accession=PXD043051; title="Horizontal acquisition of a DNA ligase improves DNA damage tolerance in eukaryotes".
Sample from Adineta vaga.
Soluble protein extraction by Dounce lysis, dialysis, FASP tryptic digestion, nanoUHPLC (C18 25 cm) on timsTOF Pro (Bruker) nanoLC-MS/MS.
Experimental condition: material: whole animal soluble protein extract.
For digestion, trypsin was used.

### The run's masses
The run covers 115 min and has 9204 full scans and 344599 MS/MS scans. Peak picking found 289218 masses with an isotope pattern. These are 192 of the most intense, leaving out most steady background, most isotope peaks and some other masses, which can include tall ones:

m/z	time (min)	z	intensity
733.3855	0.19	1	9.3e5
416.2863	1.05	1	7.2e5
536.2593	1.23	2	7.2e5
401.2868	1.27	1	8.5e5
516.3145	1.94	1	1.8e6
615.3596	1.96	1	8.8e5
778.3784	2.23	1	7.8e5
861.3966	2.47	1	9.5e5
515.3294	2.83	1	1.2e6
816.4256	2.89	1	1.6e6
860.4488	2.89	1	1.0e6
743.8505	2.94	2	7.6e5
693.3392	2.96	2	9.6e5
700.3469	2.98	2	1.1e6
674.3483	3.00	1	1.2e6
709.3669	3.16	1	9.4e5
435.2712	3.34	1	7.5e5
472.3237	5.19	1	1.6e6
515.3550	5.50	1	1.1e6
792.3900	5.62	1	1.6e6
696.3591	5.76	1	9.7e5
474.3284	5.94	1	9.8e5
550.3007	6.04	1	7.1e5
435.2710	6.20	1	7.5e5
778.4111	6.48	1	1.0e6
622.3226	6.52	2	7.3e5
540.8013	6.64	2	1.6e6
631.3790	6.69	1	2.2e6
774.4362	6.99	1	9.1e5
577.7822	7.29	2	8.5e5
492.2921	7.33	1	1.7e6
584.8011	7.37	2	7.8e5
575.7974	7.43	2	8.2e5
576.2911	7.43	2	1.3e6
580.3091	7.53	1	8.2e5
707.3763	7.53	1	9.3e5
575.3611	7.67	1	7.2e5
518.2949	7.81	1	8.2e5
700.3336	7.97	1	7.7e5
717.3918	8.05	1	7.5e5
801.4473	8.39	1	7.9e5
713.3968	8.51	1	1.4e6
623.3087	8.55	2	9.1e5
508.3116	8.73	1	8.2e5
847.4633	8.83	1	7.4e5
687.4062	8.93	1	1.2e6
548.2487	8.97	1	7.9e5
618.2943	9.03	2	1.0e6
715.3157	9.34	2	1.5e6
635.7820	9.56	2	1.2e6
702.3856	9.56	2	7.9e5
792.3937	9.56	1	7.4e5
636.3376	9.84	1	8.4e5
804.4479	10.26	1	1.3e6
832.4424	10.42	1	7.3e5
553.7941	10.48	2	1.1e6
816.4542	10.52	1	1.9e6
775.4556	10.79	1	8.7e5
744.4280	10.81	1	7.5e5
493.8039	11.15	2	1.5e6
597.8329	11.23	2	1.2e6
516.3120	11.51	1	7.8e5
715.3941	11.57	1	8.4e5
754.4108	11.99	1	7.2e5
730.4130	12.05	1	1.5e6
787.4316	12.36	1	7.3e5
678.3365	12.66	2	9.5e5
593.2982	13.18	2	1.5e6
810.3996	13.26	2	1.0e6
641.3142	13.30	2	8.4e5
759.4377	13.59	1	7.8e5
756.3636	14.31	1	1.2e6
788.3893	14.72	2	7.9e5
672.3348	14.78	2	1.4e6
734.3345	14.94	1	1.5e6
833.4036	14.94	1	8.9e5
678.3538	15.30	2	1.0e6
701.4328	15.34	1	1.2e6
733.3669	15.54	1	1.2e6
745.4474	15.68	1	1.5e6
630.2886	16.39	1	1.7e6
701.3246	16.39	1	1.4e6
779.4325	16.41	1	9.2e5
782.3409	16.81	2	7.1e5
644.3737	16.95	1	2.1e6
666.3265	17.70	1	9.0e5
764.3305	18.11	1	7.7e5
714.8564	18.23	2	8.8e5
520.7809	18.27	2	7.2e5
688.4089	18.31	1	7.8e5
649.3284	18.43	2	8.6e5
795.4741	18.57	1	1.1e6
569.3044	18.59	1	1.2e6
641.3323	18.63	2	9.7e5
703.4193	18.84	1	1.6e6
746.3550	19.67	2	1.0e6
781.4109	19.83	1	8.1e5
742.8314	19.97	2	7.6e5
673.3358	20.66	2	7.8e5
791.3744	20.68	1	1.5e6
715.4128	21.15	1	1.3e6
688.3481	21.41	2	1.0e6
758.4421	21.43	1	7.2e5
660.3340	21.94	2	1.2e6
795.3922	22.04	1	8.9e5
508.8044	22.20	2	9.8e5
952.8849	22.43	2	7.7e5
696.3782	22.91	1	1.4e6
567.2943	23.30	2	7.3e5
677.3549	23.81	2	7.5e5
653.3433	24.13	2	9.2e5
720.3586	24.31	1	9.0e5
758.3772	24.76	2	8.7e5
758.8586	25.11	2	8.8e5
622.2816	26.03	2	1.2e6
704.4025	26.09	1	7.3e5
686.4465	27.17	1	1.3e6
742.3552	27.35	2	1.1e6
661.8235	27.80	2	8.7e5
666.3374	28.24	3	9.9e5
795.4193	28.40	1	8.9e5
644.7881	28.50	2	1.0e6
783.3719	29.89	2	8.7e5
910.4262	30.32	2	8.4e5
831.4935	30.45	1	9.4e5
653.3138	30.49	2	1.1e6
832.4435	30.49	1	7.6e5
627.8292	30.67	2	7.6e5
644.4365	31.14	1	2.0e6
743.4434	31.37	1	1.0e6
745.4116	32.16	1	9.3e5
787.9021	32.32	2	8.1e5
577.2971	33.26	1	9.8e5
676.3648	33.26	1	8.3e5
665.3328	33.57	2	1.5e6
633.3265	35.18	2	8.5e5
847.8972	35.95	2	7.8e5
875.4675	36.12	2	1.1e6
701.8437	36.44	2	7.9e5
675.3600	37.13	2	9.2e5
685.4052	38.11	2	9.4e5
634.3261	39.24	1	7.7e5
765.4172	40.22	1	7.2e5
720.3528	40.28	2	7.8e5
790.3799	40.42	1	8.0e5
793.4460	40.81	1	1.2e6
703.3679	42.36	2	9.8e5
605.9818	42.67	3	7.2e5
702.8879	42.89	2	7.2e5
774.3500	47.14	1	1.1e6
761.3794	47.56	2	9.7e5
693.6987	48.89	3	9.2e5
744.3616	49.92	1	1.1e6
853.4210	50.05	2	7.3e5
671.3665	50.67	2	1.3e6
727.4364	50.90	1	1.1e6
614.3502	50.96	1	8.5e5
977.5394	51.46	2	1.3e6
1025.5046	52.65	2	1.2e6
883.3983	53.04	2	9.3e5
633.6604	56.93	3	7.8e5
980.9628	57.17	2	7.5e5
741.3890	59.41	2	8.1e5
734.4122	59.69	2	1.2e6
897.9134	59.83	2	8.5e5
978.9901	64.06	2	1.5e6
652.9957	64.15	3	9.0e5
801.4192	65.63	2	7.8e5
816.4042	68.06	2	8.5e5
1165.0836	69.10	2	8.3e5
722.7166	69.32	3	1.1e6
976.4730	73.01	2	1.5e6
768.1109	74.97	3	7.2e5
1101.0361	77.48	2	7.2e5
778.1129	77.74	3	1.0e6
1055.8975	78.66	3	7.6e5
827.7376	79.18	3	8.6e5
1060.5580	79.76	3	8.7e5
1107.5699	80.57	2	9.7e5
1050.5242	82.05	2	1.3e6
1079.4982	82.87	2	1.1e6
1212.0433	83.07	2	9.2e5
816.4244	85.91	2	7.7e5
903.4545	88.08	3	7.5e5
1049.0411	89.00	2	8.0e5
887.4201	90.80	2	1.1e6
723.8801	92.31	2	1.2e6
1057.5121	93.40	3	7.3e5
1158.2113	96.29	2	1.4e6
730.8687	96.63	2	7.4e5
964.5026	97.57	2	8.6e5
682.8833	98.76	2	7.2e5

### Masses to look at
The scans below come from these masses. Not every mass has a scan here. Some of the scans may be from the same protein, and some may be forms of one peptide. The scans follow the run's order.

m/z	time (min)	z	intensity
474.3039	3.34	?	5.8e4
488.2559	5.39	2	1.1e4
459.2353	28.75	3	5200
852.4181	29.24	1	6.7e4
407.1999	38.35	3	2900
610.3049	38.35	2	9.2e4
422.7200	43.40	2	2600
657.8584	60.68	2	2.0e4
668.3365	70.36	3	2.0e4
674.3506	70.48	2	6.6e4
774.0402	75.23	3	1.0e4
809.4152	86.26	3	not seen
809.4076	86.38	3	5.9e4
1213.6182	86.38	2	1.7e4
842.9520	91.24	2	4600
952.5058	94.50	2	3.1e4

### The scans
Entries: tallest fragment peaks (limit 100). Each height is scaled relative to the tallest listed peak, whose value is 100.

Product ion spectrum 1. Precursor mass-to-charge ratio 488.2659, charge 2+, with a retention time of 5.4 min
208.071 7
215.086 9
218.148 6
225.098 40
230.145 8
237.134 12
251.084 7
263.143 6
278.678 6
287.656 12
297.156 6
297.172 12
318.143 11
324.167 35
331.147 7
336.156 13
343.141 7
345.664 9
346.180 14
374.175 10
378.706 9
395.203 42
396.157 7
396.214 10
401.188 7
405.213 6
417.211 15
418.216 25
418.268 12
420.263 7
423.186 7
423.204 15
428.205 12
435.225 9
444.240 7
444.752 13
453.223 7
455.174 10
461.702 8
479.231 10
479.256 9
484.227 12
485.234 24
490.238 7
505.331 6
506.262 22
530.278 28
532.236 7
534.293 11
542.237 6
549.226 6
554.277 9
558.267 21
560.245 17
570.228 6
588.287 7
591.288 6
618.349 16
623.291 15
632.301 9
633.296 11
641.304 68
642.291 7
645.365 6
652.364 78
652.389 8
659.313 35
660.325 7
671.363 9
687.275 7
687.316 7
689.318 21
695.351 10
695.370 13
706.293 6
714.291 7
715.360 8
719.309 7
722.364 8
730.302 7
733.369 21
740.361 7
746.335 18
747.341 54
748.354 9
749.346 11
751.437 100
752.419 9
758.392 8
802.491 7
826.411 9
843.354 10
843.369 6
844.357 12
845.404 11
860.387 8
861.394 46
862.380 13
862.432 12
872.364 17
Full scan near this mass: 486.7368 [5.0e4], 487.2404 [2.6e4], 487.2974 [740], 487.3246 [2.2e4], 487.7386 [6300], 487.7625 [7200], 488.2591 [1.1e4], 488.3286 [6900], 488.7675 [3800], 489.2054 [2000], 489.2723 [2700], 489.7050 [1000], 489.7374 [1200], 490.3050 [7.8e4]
Putative IDs:
- SHVAYTVAK | almost certain
Protein: Hydroxysteroid dehydrogenase-like protein 2 (JYZ213_LOCUS32042, A0A815DGG3, Adineta steineri)
Interpreted peaks: [(218.148, "y2"), (225.098, "b2"), (318.143, "AYT-H2O internal"), (324.167, "b3"), (336.156, "AYT internal"), (395.203, "b4"), (418.268, "y4"), (435.225, "VAYT internal"), (444.752, "y8++"), (479.256, "precursor-H2O++"), (558.267, "b5"), (641.304, "b6-H2O"), (652.364, "y6"), (659.313, "b6"), (740.361, "b7-H2O"), (751.437, "y7"), (758.392, "b7")]

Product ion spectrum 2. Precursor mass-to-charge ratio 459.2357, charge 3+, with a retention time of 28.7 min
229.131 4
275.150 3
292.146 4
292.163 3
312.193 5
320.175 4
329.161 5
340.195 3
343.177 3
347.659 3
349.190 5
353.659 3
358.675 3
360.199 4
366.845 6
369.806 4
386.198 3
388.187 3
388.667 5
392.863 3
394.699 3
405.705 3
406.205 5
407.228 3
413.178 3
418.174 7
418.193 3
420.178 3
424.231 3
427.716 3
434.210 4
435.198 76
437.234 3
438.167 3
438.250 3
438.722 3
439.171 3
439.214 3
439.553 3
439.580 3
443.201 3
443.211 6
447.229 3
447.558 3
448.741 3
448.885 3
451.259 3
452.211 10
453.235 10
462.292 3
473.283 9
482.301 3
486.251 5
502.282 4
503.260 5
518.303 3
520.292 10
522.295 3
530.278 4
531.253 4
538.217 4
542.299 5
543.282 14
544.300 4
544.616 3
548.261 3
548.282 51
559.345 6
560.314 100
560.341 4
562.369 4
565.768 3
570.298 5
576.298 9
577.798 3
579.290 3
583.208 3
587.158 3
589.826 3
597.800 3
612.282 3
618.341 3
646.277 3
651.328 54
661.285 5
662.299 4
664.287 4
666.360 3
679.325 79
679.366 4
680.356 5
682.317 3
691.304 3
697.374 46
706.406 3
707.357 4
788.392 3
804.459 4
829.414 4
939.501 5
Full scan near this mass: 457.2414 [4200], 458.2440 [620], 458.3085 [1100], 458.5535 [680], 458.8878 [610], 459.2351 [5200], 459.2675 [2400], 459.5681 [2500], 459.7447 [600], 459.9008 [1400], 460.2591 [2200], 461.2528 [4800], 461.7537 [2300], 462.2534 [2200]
Putative IDs:
- RYDLMHSINAR | almost certain
Protein: Hydroxysteroid dehydrogenase-like protein 2 (JYZ213_LOCUS32042, A0A815DGG3, Adineta steineri)
Interpreted peaks: [(229.131, "y2-NH3"), (320.175, "b2"), (349.190, "y6++"), (360.199, "y3"), (405.705, "y7-H2O++"), (418.174, "b3-NH3"), (435.198, "b3"), (443.201, "b7-H2O++"), (452.211, "b7++"), (453.235, "precursor-H2O+++"), (473.283, "y4"), (531.253, "b4-NH3"), (542.299, "y5-H2O"), (543.282, "y5-NH3"), (548.282, "b4"), (560.314, "y5"), (565.768, "b9++"), (651.328, "a5"), (662.299, "b5-NH3"), (679.325, "b5"), (679.366, "y6-H2O"), (697.374, "y6")]

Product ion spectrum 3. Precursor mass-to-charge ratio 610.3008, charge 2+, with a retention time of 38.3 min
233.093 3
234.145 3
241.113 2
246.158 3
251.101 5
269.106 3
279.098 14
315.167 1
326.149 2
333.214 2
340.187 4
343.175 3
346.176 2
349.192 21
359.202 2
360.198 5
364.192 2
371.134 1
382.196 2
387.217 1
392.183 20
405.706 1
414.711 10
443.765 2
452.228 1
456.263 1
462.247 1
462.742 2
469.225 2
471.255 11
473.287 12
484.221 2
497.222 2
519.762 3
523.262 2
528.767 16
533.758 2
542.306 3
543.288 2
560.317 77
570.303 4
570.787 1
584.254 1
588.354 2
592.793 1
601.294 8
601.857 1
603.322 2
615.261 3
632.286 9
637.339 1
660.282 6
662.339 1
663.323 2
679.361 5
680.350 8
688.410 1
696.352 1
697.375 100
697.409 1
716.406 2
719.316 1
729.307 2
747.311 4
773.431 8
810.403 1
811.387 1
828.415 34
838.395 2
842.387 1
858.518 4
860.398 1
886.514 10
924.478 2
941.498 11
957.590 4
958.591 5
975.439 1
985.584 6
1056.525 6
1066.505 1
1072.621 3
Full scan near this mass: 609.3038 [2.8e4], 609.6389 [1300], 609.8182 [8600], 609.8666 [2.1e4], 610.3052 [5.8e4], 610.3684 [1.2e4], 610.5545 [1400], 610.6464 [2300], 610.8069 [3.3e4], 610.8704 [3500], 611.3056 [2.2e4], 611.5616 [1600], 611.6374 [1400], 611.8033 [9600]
Relative to scan 2, the neutral mass is about 156.10 Da lighter. Recurring here: scan 2's y3, y4, y5, y6 and y6++. Moved by the same mass: that scan's b3 to 279.098 (b2 here), b4 to 392.183 (b3 here).
Putative IDs:
- YDLMHSINAR | almost certain
Protein: Hydroxysteroid dehydrogenase-like protein 2 (JYZ213_LOCUS32042, A0A815DGG3, Adineta steineri)
Interpreted peaks: [(241.113, "MH-CO internal"), (246.158, "y2"), (251.101, "a2"), (269.106, "MH internal"), (279.098, "b2"), (315.167, "SIN internal"), (340.187, "y6-H2O++"), (343.175, "y3-NH3"), (349.192, "y6++"), (360.198, "y3"), (364.192, "a3"), (392.183, "b3"), (405.706, "y7-H2O++"), (414.711, "y7++"), (452.228, "HSIN internal"), (456.263, "y4-NH3"), (462.247, "y8-H2O++"), (462.742, "y8-NH3++"), (469.225, "LMHS internal"), (471.255, "y8++"), (473.287, "y4"), (497.222, "DLMH internal"), (519.762, "y9-H2O++"), (528.767, "y9++"), (542.306, "y5-H2O"), (543.288, "y5-NH3"), (560.317, "y5"), (601.294, "precursor-H2O++"), (632.286, "a5"), (660.282, "b5"), (679.361, "y6-H2O"), (680.350, "y6-NH3"), (697.375, "y6"), (719.316, "a6"), (729.307, "b6-H2O"), (747.311, "b6"), (810.403, "y7-H2O"), (811.387, "y7-NH3"), (828.415, "y7"), (842.387, "b7-H2O"), (860.398, "b7"), (924.478, "y8-NH3"), (941.498, "y8"), (1056.525, "y9")]

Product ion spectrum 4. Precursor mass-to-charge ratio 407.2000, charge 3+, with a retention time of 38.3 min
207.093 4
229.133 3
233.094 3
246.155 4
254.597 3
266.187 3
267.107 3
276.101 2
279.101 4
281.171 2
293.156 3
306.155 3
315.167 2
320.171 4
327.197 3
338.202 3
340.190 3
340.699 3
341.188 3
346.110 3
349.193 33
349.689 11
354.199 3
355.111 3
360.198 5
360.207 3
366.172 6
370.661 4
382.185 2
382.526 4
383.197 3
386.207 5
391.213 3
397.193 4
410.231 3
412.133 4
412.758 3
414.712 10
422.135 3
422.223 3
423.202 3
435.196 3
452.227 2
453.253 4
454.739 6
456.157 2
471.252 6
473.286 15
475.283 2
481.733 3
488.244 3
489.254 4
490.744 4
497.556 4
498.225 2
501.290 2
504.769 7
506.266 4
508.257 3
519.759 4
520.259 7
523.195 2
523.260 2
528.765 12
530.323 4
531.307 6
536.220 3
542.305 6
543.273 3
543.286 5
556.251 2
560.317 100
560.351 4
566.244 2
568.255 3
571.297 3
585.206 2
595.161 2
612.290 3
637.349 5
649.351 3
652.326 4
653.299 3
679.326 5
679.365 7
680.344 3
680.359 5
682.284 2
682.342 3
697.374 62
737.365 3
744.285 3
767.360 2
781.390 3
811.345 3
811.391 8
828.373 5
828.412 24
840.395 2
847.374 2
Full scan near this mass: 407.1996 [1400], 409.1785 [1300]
Same neutral mass as scan 3, at another charge and at about the same time. Shared peaks include scan 3's y4, y5, y6, y6++, y7, y7++, y8++ and y9++.
Putative IDs:
- YDLMHSINAR | almost certain
Protein: Hydroxysteroid dehydrogenase-like protein 2 (JYZ213_LOCUS32042, A0A815DGG3, Adineta steineri)
Interpreted peaks: [(229.133, "y2-NH3"), (246.155, "y2"), (279.101, "b2"), (315.167, "SIN internal"), (340.190, "y6-H2O++"), (349.193, "y6++"), (360.198, "y3"), (414.712, "y7++"), (452.227, "HSIN internal"), (471.252, "y8++"), (473.286, "y4"), (519.759, "y9-H2O++"), (520.259, "y9-NH3++"), (528.765, "y9++"), (542.305, "y5-H2O"), (543.286, "y5-NH3"), (560.317, "y5"), (679.365, "y6-H2O"), (680.344, "y6-NH3"), (697.374, "y6"), (811.391, "y7-NH3"), (828.412, "y7")]

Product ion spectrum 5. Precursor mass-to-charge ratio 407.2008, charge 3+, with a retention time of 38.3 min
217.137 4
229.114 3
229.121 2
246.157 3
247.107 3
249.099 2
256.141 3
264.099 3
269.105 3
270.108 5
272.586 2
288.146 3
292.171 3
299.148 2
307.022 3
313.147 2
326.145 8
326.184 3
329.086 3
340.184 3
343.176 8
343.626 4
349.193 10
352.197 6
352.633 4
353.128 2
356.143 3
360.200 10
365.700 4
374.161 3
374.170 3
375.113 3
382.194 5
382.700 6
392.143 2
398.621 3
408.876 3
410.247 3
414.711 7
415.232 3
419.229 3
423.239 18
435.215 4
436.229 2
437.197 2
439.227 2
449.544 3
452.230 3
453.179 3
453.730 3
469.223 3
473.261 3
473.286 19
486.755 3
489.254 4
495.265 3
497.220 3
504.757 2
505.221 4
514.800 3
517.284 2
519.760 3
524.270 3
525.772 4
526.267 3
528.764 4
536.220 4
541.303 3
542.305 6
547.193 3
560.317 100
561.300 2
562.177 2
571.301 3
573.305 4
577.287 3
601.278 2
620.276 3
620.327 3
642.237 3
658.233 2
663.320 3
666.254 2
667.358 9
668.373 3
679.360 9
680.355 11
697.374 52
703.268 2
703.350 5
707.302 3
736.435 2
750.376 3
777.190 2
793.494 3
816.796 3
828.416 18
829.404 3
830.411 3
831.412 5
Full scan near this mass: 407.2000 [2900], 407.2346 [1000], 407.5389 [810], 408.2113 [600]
Same precursor as scan 4 and at about the same time. Recurring here: that scan's y3, y4, y5, y6, y6++, y7, y7++ and y9++.
Putative IDs:
- YDLMHSINAR | almost certain
Protein: Hydroxysteroid dehydrogenase-like protein 2 (JYZ213_LOCUS32042, A0A815DGG3, Adineta steineri)
Interpreted peaks: [(229.121, "DL internal"), (246.157, "y2"), (269.105, "MH internal"), (340.184, "y6-H2O++"), (343.176, "y3-NH3"), (349.193, "y6++"), (356.143, "MHS internal"), (360.200, "y3"), (374.161, "b6++"), (374.170, "b3-H2O"), (382.194, "LMH internal"), (414.711, "y7++"), (452.230, "HSIN internal"), (469.223, "LMHS internal"), (473.286, "y4"), (497.220, "DLMH internal"), (505.221, "b4-H2O"), (519.760, "y9-H2O++"), (528.764, "y9++"), (542.305, "y5-H2O"), (560.317, "y5"), (679.360, "y6-H2O"), (680.355, "y6-NH3"), (697.374, "y6"), (828.416, "y7")]

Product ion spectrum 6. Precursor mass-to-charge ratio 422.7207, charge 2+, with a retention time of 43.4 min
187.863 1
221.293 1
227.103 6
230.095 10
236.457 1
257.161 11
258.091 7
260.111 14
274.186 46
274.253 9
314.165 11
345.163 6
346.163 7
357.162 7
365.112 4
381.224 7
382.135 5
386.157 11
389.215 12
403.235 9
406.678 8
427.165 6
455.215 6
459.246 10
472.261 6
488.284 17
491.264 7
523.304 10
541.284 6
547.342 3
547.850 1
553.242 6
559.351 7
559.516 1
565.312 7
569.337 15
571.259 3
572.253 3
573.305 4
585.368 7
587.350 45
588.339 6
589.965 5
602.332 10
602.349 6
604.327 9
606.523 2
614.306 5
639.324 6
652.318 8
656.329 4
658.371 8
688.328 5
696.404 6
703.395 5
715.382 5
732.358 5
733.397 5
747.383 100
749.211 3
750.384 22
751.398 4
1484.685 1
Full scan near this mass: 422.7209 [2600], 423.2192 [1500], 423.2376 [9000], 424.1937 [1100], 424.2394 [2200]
Putative IDs:
- PC(cam)VVDVR | almost certain
Protein: Hydroxysteroid dehydrogenase-like protein 2 (JYZ213_LOCUS32042, A0A815DGG3, Adineta steineri)
Interpreted peaks: [(230.095, "a2"), (257.161, "y2-NH3"), (258.091, "b2"), (274.186, "y2"), (357.162, "b3"), (389.215, "y3"), (488.284, "y4"), (553.242, "b5-H2O"), (569.337, "y5-H2O"), (571.259, "b5"), (587.350, "y5"), (652.318, "b6-H2O"), (747.383, "y6")]

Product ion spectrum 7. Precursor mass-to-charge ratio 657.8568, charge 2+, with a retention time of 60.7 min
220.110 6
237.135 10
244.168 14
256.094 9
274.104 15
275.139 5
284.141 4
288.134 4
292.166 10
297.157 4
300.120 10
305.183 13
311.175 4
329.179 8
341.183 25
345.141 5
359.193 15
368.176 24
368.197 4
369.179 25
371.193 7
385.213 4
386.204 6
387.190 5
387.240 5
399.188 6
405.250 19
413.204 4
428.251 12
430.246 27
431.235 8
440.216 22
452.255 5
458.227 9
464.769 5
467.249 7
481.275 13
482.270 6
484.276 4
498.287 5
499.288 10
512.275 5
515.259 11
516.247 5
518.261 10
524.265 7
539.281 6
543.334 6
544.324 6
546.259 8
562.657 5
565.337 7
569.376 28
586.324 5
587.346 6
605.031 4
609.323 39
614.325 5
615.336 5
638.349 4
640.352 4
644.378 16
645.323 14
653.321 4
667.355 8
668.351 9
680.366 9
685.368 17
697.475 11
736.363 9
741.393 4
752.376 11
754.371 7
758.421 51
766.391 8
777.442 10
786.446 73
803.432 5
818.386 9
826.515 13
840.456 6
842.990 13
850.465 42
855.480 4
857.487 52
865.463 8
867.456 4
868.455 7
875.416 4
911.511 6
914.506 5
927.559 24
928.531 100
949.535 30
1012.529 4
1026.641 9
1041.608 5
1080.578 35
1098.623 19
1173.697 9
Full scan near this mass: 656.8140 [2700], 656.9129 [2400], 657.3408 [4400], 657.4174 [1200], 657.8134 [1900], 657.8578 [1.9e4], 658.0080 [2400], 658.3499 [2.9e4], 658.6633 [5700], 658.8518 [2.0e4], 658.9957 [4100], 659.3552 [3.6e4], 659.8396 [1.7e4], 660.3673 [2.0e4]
Putative IDs:
- ESGIAVNTLWPK | almost certain
Protein: Hydroxysteroid dehydrogenase-like protein 2 (JYZ213_LOCUS32042, A0A815DGG3, Adineta steineri)
Interpreted peaks: [(244.168, "y2"), (256.094, "b3-H2O"), (274.104, "b3"), (359.193, "a4"), (369.179, "b4-H2O"), (371.193, "y6-NH3++"), (386.204, "AVNT internal"), (387.190, "b4"), (428.251, "VNTL internal"), (430.246, "y3"), (440.216, "b5-H2O"), (458.227, "b5"), (464.769, "y8++"), (515.259, "NTLW internal"), (539.281, "b6-H2O"), (543.334, "y4"), (644.378, "y5"), (653.321, "b7-H2O"), (741.393, "y6-NH3"), (754.371, "b8-H2O"), (758.421, "y6"), (840.456, "y7-NH3"), (857.487, "y7"), (867.456, "b9-H2O"), (868.455, "b9-NH3"), (911.511, "y8-NH3"), (928.531, "y8"), (1041.608, "y9"), (1098.623, "y10")]
Probable second peptide in the scan: VHMVGIDIFTGK, charge 2, m/z 658.86; its peaks: b2 237.135, y3 305.183, b3 368.176, y4 452.255, b5 524.265, y5 565.337, y6 680.366, b7 752.376, y8 850.465, b8 865.463, y9 949.535, b9 1012.529, y10 1080.578

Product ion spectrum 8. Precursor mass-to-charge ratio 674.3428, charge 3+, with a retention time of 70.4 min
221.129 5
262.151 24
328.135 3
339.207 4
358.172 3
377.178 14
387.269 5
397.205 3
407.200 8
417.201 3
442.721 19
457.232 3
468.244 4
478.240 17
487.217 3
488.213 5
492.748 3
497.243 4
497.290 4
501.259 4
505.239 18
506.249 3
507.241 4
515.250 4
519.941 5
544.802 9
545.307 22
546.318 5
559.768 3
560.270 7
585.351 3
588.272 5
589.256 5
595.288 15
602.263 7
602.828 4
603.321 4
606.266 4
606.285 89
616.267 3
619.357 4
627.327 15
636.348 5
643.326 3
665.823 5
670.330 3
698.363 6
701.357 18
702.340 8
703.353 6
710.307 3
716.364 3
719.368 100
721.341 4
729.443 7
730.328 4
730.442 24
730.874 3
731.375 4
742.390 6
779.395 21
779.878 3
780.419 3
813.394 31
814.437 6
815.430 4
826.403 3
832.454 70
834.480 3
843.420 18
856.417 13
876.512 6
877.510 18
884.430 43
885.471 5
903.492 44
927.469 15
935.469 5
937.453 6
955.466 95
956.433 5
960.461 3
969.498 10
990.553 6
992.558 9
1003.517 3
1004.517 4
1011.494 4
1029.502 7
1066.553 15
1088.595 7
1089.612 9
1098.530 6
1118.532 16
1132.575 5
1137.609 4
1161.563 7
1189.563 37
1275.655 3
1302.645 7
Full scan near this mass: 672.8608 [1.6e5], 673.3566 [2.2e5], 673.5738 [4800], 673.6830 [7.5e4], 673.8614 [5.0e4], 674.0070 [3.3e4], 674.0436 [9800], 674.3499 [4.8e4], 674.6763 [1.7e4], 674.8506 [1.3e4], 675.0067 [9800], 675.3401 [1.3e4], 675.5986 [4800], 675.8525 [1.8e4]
Putative IDs:
- RPEIMADAAYAILTQDSR | almost certain
Protein: Hydroxysteroid dehydrogenase-like protein 2 (JYZ213_LOCUS32042, A0A815DGG3, Adineta steineri)
Interpreted peaks: [(262.151, "y2"), (377.178, "y3"), (407.200, "b7++"), (442.721, "b8++"), (478.240, "b9++"), (488.213, "y4-NH3"), (505.239, "y4"), (559.768, "b10++"), (588.272, "y5-H2O"), (589.256, "y5-NH3"), (595.288, "b11++"), (606.285, "y5"), (627.327, "b5"), (698.363, "b6"), (701.357, "y6-H2O"), (702.340, "y6-NH3"), (719.368, "y6"), (813.394, "b7"), (814.437, "y7-H2O"), (815.430, "y7-NH3"), (832.454, "y7"), (884.430, "b8"), (885.471, "y8-H2O"), (903.492, "y8"), (927.469, "a9"), (937.453, "b9-H2O"), (955.466, "b9"), (1066.553, "y9"), (1118.532, "b10"), (1189.563, "b11"), (1302.645, "b12")]

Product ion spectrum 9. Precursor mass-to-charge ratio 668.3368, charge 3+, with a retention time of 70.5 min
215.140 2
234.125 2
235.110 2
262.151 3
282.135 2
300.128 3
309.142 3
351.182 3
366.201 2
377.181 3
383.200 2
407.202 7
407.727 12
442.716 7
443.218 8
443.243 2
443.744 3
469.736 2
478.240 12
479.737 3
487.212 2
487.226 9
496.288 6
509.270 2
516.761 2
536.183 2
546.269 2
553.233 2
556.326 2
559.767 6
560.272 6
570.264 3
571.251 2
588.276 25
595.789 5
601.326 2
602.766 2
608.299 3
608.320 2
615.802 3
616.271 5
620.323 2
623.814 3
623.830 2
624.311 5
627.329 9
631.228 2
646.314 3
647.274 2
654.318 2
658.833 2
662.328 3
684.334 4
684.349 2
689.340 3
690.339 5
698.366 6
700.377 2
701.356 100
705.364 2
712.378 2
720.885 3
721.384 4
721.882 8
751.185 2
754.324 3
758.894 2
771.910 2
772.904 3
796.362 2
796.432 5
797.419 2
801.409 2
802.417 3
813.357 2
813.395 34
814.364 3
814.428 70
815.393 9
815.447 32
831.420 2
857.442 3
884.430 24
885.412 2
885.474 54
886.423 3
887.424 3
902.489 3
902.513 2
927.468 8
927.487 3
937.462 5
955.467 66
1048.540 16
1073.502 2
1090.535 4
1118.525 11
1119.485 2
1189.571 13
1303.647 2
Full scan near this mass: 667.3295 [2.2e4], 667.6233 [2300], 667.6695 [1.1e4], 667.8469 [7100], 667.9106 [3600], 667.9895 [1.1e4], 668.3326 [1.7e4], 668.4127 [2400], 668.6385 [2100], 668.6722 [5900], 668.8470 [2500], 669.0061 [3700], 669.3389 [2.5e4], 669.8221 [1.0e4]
Relative to scan 8, the neutral mass is about 18.02 Da lighter. Recurring here: that scan's b8, b8++, b9, b9++, b10, b10++, b11 and y2. Moved by the same mass: scan 8's y4 to 487.226, y5 to 588.276, y6 to 701.356, y7 to 814.428, y8 to 885.474.
Putative IDs:
- RPEIMADAAYAILTQD(-h2o)SR | about even
- RPEIMADAAYAILT(-h2o)QDSR | less likely
- RPEIMADAAYAILTQDS(-h2o)R | less likely
Protein: Hydroxysteroid dehydrogenase-like protein 2 (JYZ213_LOCUS32042, A0A815DGG3, Adineta steineri)
Interpreted peaks for the first candidate: [(215.140, "LT internal"), (235.110, "y4-H2O++"), (262.151, "y2"), (351.182, "y6++"), (377.181, "AAYA internal"), (383.200, "b3"), (407.202, "b7++"), (407.727, "y7++"), (442.716, "b8++"), (443.243, "y8++"), (443.744, "y8++ isotope"), (478.240, "b9++"), (487.226, "y4"), (496.288, "b4"), (559.767, "b10++"), (560.272, "b10++ isotope"), (570.264, "y5-H2O"), (571.251, "y5-NH3"), (588.276, "y5"), (627.329, "b5"), (662.328, "precursor-H2O+++"), (684.334, "y6-NH3"), (698.366, "b6"), (701.356, "y6"), (758.894, "b14++"), (796.362, "b7-NH3"), (796.432, "y7-H2O"), (797.419, "y7-NH3"), (813.395, "b7"), (814.428, "y7"), (884.430, "b8"), (885.474, "y8"), (927.468, "a9"), (937.462, "b9-H2O"), (955.467, "b9"), (1048.540, "y9"), (1090.535, "a10"), (1118.525, "b10"), (1189.571, "b11")]

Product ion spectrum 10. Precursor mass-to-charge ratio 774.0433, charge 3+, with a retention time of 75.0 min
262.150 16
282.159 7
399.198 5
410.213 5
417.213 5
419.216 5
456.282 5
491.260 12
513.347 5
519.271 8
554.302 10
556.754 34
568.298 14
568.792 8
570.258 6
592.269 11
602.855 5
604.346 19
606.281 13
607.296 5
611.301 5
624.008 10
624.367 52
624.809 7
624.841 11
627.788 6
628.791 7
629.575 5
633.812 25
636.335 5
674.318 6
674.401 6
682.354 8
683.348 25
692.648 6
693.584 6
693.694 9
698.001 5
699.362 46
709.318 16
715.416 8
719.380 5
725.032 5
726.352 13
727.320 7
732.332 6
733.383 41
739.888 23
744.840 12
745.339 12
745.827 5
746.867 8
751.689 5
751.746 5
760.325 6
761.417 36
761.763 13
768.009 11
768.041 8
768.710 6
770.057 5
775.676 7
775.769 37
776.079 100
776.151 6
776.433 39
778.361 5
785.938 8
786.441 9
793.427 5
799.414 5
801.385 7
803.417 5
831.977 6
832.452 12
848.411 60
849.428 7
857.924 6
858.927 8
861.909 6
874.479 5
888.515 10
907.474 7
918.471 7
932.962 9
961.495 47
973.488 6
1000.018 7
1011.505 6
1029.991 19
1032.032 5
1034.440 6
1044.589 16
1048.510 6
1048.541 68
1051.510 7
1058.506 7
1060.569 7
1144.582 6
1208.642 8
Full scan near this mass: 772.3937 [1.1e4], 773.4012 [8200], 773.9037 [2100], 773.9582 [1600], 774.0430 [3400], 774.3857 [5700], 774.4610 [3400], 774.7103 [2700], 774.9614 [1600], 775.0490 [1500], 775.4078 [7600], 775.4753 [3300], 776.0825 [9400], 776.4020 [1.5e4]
Putative IDs:
- C(pyrocam)RRPEIMADAAYAILTQDSR | less likely
Protein: Hydroxysteroid dehydrogenase-like protein 2 (JYZ213_LOCUS32042, A0A815DGG3, Adineta steineri), if the peptide is right
Interpreted peaks: [(262.150, "y2"), (556.754, "b9++"), (592.269, "b10++"), (606.281, "y5"), (627.788, "b11++"), (709.318, "b12++"), (719.380, "y6"), (744.840, "b13++"), (745.339, "b13++ isotope"), (768.041, "precursor-H2O+++"), (778.361, "b6-NH3"), (801.385, "b14++"), (832.452, "y7"), (857.924, "b15++"), (932.962, "y17++"), (1029.991, "b18++"), (1048.541, "y9-H2O"), (1208.642, "y11")]

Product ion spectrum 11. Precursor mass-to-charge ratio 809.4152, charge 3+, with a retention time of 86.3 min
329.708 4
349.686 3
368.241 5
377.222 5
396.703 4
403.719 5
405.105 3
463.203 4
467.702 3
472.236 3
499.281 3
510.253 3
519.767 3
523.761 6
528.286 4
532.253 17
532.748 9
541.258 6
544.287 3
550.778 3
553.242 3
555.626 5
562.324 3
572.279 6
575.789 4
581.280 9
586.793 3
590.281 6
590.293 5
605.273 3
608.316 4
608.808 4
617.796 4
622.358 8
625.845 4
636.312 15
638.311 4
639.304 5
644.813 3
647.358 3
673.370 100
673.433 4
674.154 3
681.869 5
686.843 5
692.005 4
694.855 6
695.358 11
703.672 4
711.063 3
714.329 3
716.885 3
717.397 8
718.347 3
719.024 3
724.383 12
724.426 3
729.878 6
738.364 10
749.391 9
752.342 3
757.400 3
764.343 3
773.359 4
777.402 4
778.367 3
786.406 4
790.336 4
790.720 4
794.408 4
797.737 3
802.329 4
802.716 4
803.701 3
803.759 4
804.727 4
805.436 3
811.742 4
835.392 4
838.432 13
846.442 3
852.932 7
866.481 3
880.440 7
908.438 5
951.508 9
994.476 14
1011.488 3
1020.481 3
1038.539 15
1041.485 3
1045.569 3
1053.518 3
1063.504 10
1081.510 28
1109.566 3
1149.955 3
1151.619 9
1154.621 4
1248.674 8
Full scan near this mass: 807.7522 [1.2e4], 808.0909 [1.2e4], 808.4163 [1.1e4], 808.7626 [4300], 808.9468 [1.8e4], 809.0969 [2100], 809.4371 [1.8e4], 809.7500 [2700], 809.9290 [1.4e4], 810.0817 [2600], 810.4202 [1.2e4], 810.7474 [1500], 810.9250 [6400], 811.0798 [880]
Putative IDs:
- SSNPHILMNSPPISLNPFWFK | almost certain
Protein: Hydroxysteroid dehydrogenase-like protein 2 (JYZ213_LOCUS32042, A0A815DGG3, Adineta steineri)
Interpreted peaks: [(519.767, "y8++"), (532.253, "b10-H2O++"), (532.748, "b10-NH3++"), (541.258, "b10++"), (581.280, "b11-NH3++"), (608.316, "a6"), (622.358, "PPISLN internal"), (636.312, "b6"), (638.311, "b12++"), (673.370, "y11++"), (694.855, "b13++"), (695.358, "b13++ isotope"), (716.885, "y12++"), (724.383, "y5"), (738.364, "b14++"), (749.391, "b7"), (786.406, "b15-NH3++"), (838.432, "y6"), (880.440, "b8"), (951.508, "y7"), (994.476, "b9"), (1038.539, "y8"), (1053.518, "a10"), (1063.504, "b10-H2O"), (1081.510, "b10"), (1151.619, "y9"), (1248.674, "y10")]

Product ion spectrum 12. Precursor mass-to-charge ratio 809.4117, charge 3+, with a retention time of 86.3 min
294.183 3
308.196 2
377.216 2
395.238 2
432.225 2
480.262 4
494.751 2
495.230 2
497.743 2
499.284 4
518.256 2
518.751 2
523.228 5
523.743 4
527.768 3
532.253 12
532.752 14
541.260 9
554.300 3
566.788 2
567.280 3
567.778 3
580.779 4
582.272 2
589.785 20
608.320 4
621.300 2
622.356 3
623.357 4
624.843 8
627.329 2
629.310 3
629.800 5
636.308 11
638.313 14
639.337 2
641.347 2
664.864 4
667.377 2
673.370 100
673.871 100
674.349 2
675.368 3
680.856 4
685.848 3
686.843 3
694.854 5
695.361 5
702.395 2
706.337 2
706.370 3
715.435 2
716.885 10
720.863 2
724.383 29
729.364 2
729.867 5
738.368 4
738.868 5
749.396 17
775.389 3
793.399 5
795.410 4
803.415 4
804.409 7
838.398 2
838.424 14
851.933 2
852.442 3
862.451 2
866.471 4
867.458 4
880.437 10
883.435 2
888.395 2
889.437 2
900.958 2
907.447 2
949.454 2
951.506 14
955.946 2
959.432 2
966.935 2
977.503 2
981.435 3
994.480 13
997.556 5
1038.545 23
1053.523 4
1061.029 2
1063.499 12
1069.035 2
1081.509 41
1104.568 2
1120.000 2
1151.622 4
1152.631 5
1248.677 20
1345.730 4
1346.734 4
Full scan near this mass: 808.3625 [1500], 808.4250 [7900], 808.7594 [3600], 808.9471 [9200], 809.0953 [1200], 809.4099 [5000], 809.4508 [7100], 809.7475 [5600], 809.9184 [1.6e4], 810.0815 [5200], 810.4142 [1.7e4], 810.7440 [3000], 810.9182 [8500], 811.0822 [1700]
Same precursor as scan 11 and at about the same time. Recurring here: that scan's y5, y6, y7, y8, y9, y10, y11++ and y12++.
Putative IDs:
- SSNPHILMNSPPISLNPFWFK | almost certain
Protein: Hydroxysteroid dehydrogenase-like protein 2 (JYZ213_LOCUS32042, A0A815DGG3, Adineta steineri)
Interpreted peaks: [(294.183, "y2"), (308.196, "PPI internal"), (480.262, "y3"), (495.230, "a5"), (497.743, "b9++"), (523.228, "b5"), (532.253, "b10-H2O++"), (532.752, "b10-H2O++ isotope"), (541.260, "b10++"), (580.779, "b11-H2O++"), (589.785, "b11++"), (608.320, "a6"), (622.356, "PPISLN internal"), (624.843, "y10++"), (627.329, "y4"), (629.310, "b12-H2O++"), (629.800, "b12-NH3++"), (636.308, "b6"), (638.313, "b12++"), (673.370, "y11++"), (673.871, "y11++ isotope"), (685.848, "b13-H2O++"), (694.854, "b13++"), (695.361, "b13++ isotope"), (706.370, "PHILMN internal"), (716.885, "y12++"), (724.383, "y5"), (729.364, "b14-H2O++"), (738.368, "b14++"), (738.868, "b14++ isotope"), (749.396, "b7"), (803.415, "precursor-H2O+++"), (838.424, "y6"), (851.933, "b16++"), (852.442, "a8"), (880.437, "b8"), (951.506, "y7"), (994.480, "b9"), (1038.545, "y8"), (1063.499, "b10-H2O"), (1081.509, "b10"), (1151.622, "y9"), (1152.631, "y9 isotope"), (1248.677, "y10"), (1345.730, "y11"), (1346.734, "y11 isotope")]

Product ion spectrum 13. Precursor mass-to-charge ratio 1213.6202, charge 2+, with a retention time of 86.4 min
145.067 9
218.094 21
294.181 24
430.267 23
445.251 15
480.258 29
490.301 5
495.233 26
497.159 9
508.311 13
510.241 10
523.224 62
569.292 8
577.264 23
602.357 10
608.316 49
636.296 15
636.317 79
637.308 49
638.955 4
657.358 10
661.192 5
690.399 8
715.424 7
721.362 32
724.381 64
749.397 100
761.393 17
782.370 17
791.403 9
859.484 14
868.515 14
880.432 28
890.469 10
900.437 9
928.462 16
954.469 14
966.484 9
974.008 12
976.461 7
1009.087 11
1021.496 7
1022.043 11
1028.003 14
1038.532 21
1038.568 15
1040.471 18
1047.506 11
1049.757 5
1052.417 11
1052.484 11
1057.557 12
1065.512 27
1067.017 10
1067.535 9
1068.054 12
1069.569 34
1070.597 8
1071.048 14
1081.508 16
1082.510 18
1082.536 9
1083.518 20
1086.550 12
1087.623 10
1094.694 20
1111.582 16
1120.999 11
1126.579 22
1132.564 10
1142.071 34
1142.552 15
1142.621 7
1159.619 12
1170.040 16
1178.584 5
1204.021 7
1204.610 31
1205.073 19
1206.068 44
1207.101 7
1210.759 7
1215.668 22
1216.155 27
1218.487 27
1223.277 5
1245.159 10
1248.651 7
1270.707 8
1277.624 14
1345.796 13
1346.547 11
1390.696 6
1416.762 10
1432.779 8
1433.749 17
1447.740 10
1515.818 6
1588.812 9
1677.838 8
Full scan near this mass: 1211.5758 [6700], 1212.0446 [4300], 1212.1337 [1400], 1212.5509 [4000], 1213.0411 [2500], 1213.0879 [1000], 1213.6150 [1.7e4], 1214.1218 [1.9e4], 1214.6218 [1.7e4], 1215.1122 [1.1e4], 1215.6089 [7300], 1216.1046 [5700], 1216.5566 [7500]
Same neutral mass as scan 11, in a different charge state and at about the same time. Shared peaks include scan 11's b6, b7, b8, b10, y5 and y8.
Putative IDs:
- SSNPHILMNSPPISLNPFWFK | almost certain
Protein: Hydroxysteroid dehydrogenase-like protein 2 (JYZ213_LOCUS32042, A0A815DGG3, Adineta steineri)
Interpreted peaks: [(294.181, "y2"), (480.258, "y3"), (495.233, "a5"), (508.311, "PPISL internal"), (523.224, "b5"), (608.316, "a6"), (636.317, "b6"), (724.381, "y5"), (749.397, "b7"), (880.432, "b8"), (974.008, "b18++"), (976.461, "b9-H2O"), (1021.496, "y8-NH3"), (1038.532, "y8"), (1067.017, "b19++"), (1069.569, "y18++"), (1081.508, "b10"), (1082.510, "b10 isotope"), (1083.518, "b10 2nd isotope"), (1126.579, "y19++"), (1178.584, "b11"), (1204.610, "precursor-H2O++"), (1432.779, "y12"), (1588.812, "b15"), (1677.838, "y14")]

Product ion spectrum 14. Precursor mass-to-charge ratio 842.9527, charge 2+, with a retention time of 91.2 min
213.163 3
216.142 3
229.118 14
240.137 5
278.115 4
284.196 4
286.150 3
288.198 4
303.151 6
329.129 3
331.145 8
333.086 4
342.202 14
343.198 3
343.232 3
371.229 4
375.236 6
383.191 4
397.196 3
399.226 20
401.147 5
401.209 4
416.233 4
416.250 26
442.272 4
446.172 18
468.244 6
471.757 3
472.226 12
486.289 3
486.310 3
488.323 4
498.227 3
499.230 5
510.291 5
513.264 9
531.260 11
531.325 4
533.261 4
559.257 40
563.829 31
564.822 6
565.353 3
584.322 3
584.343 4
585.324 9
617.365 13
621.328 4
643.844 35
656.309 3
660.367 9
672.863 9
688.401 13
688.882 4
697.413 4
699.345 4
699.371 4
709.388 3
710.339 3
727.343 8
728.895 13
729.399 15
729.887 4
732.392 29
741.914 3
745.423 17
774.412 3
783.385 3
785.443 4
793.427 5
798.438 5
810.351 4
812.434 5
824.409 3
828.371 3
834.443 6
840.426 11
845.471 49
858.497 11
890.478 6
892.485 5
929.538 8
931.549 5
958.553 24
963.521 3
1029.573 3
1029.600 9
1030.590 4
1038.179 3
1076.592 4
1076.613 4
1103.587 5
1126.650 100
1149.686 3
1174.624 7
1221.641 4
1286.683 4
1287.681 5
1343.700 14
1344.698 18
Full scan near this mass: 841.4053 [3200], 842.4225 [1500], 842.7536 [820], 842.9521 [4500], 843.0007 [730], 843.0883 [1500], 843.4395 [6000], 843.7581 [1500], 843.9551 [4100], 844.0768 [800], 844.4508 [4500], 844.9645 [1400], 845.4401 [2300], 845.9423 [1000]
Putative IDs:
- YNMSLFALGLSAELR | more likely than not
Protein: Hydroxysteroid dehydrogenase-like protein 2 (JYZ213_LOCUS32042, A0A815DGG3, Adineta steineri), if the peptide is right
Interpreted peaks: [(278.115, "b2"), (288.198, "y2"), (688.401, "y6"), (745.423, "y7"), (810.351, "b7-NH3"), (834.443, "precursor-NH3++"), (858.497, "y8"), (929.538, "y9"), (1076.613, "y10")]

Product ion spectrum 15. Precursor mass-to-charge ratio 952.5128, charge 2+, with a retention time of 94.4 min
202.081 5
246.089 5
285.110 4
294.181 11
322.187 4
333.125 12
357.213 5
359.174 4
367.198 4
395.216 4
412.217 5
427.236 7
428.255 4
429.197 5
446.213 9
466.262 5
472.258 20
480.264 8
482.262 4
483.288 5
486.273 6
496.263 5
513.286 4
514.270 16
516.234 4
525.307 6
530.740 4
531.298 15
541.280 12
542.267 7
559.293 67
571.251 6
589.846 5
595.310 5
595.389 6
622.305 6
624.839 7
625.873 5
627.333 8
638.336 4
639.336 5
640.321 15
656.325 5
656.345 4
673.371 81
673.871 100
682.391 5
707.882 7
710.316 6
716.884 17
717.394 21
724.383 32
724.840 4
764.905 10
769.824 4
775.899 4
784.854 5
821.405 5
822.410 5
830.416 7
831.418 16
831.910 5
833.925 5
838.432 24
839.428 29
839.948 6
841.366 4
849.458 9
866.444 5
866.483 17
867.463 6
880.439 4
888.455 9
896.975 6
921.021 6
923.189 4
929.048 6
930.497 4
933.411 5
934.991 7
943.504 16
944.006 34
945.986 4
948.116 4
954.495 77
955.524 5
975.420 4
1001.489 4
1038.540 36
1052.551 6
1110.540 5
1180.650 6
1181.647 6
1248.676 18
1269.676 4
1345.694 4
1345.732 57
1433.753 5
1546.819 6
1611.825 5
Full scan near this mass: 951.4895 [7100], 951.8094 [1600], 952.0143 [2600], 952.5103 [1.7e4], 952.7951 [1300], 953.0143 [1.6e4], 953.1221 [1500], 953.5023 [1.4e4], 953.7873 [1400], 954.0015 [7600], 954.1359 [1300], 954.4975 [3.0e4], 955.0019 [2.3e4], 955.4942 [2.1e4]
Compared with scan 12, this peptide measures about 522.20 Da lighter. Recurring here: that scan's y5, y6, y8, y10, y10++, y11, y11++ and y12++. Moved by the same mass: that scan's b10 to 559.293 (b5 here).
Putative IDs:
- ILMNSPPISLNPFWFK | almost certain
Protein: Hydroxysteroid dehydrogenase-like protein 2 (JYZ213_LOCUS32042, A0A815DGG3, Adineta steineri)
Interpreted peaks: [(202.081, "NS internal"), (246.089, "MN internal"), (294.181, "y2"), (333.125, "MNS internal"), (359.174, "LMN internal"), (412.217, "SLNP internal"), (428.255, "ISLN internal"), (472.258, "b4"), (480.264, "y3"), (525.307, "PISLN internal"), (531.298, "a5"), (541.280, "b5-H2O"), (542.267, "b5-NH3"), (559.293, "b5"), (624.839, "y10++"), (627.333, "y4"), (638.336, "b6-H2O"), (656.345, "b6"), (673.371, "y11++"), (673.871, "y11++ isotope"), (707.882, "y12-H2O++"), (716.884, "y12++"), (724.383, "y5"), (764.905, "y13-H2O++"), (821.405, "y6-NH3"), (822.410, "y6-NH3 isotope"), (830.416, "y14-H2O++"), (838.432, "y6"), (839.428, "y14++"), (849.458, "b8-NH3"), (866.483, "b8"), (943.504, "precursor-H2O++"), (944.006, "precursor-NH3++"), (1038.540, "y8"), (1180.650, "b11"), (1181.647, "b11 isotope"), (1248.676, "y10"), (1345.732, "y11"), (1546.819, "y13")]

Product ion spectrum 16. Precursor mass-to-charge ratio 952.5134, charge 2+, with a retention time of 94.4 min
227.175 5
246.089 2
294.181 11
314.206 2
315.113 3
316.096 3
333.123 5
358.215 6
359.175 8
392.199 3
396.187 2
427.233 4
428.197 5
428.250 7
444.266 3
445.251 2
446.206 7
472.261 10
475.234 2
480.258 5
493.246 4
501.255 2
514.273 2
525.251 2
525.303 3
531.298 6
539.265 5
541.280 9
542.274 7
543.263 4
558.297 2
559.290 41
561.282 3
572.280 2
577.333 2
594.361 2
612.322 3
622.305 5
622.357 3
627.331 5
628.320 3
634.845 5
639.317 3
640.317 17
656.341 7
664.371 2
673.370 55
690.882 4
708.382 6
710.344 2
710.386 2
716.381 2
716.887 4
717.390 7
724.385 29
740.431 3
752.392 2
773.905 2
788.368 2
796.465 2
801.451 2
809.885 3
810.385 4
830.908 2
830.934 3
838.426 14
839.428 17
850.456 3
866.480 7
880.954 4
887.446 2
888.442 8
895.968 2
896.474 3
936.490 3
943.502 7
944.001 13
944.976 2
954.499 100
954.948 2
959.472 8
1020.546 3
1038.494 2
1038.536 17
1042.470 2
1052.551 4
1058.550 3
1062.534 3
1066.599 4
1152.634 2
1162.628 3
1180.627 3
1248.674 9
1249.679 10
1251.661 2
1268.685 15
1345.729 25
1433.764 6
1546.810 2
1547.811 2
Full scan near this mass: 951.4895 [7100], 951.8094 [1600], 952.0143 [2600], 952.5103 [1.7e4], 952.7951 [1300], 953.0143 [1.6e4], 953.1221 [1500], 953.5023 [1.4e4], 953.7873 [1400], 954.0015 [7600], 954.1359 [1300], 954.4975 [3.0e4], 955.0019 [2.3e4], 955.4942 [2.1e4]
Same precursor as scan 15 and at about the same time. The peaks in common include scan 15's y6, y8, y10, y11, y11++, y12++, y13 and y14++.
Putative IDs:
- ILMNSPPISLNPFWFK | almost certain
Protein: Hydroxysteroid dehydrogenase-like protein 2 (JYZ213_LOCUS32042, A0A815DGG3, Adineta steineri)
Interpreted peaks: [(227.175, "b2"), (246.089, "MN internal"), (294.181, "y2"), (314.206, "ISL internal"), (315.113, "MNS-H2O internal"), (333.123, "MNS internal"), (358.215, "b3"), (359.175, "LMN internal"), (396.187, "NSPP internal"), (428.250, "ISLN internal"), (444.266, "a4"), (446.206, "LMNS internal"), (472.261, "b4"), (480.258, "y3"), (525.303, "PISLN internal"), (531.298, "a5"), (541.280, "b5-H2O"), (542.274, "b5-NH3"), (559.290, "b5"), (622.357, "PPISLN internal"), (627.331, "y4"), (639.317, "b6-NH3"), (656.341, "b6"), (664.371, "y11-H2O++"), (673.370, "y11++"), (708.382, "y12-NH3++"), (716.887, "y12++"), (717.390, "y12++ isotope"), (724.385, "y5"), (773.905, "y13++"), (830.908, "y14-NH3++"), (838.426, "y6"), (839.428, "y14++"), (866.480, "b8"), (887.446, "y15-NH3++"), (895.968, "y15++"), (896.474, "y15++ isotope"), (936.490, "b9-NH3"), (943.502, "precursor-H2O++"), (944.001, "precursor-NH3++"), (1020.546, "y8-H2O"), (1038.536, "y8"), (1066.599, "b10"), (1162.628, "b11-H2O"), (1180.627, "b11"), (1248.674, "y10"), (1249.679, "y10 isotope"), (1345.729, "y11"), (1546.810, "y13"), (1547.811, "y13 isotope")]

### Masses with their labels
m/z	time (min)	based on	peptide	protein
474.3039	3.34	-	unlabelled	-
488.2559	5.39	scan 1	SHVAYTVAK	Hydroxysteroid dehydrogenase-like protein 2 (A0A815DGG3)
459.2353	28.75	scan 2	RYDLMHSINAR	Hydroxysteroid dehydrogenase-like protein 2 (A0A815DGG3)
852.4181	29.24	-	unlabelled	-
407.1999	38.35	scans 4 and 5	YDLMHSINAR	Hydroxysteroid dehydrogenase-like protein 2 (A0A815DGG3)
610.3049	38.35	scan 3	YDLMHSINAR	Hydroxysteroid dehydrogenase-like protein 2 (A0A815DGG3)
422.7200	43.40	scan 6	PC(cam)VVDVR	Hydroxysteroid dehydrogenase-like protein 2 (A0A815DGG3)
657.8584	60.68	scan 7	ESGIAVNTLWPK	Hydroxysteroid dehydrogenase-like protein 2 (A0A815DGG3)
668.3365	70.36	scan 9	RPEIMADAAYAILTQD(-h2o)SR (site uncertain)	Hydroxysteroid dehydrogenase-like protein 2 (A0A815DGG3)
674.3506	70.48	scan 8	RPEIMADAAYAILTQDSR	Hydroxysteroid dehydrogenase-like protein 2 (A0A815DGG3)
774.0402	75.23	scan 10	C(pyrocam)RRPEIMADAAYAILTQDSR (only a guess)	Hydroxysteroid dehydrogenase-like protein 2 (A0A815DGG3), if the peptide is right
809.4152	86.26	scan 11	SSNPHILMNSPPISLNPFWFK	Hydroxysteroid dehydrogenase-like protein 2 (A0A815DGG3)
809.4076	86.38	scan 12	SSNPHILMNSPPISLNPFWFK	Hydroxysteroid dehydrogenase-like protein 2 (A0A815DGG3)
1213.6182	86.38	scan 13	SSNPHILMNSPPISLNPFWFK	Hydroxysteroid dehydrogenase-like protein 2 (A0A815DGG3)
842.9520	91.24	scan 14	YNMSLFALGLSAELR (uncertain)	Hydroxysteroid dehydrogenase-like protein 2 (A0A815DGG3), if the peptide is right
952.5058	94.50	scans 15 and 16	ILMNSPPISLNPFWFK	Hydroxysteroid dehydrogenase-like protein 2 (A0A815DGG3)

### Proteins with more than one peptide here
- Scans 1, 2, 3, 4, 5, 6, 7, 8, 9, 11, 12, 13, 15 and 16: 8 peptides of Hydroxysteroid dehydrogenase-like protein 2 (JYZ213_LOCUS32042, A0A815DGG3, Adineta steineri). These scans cover residues 66-72, 113-123, 139-168, 184-195 and 217-234 of its 993 residues. Scans 10 and 14 may belong here too.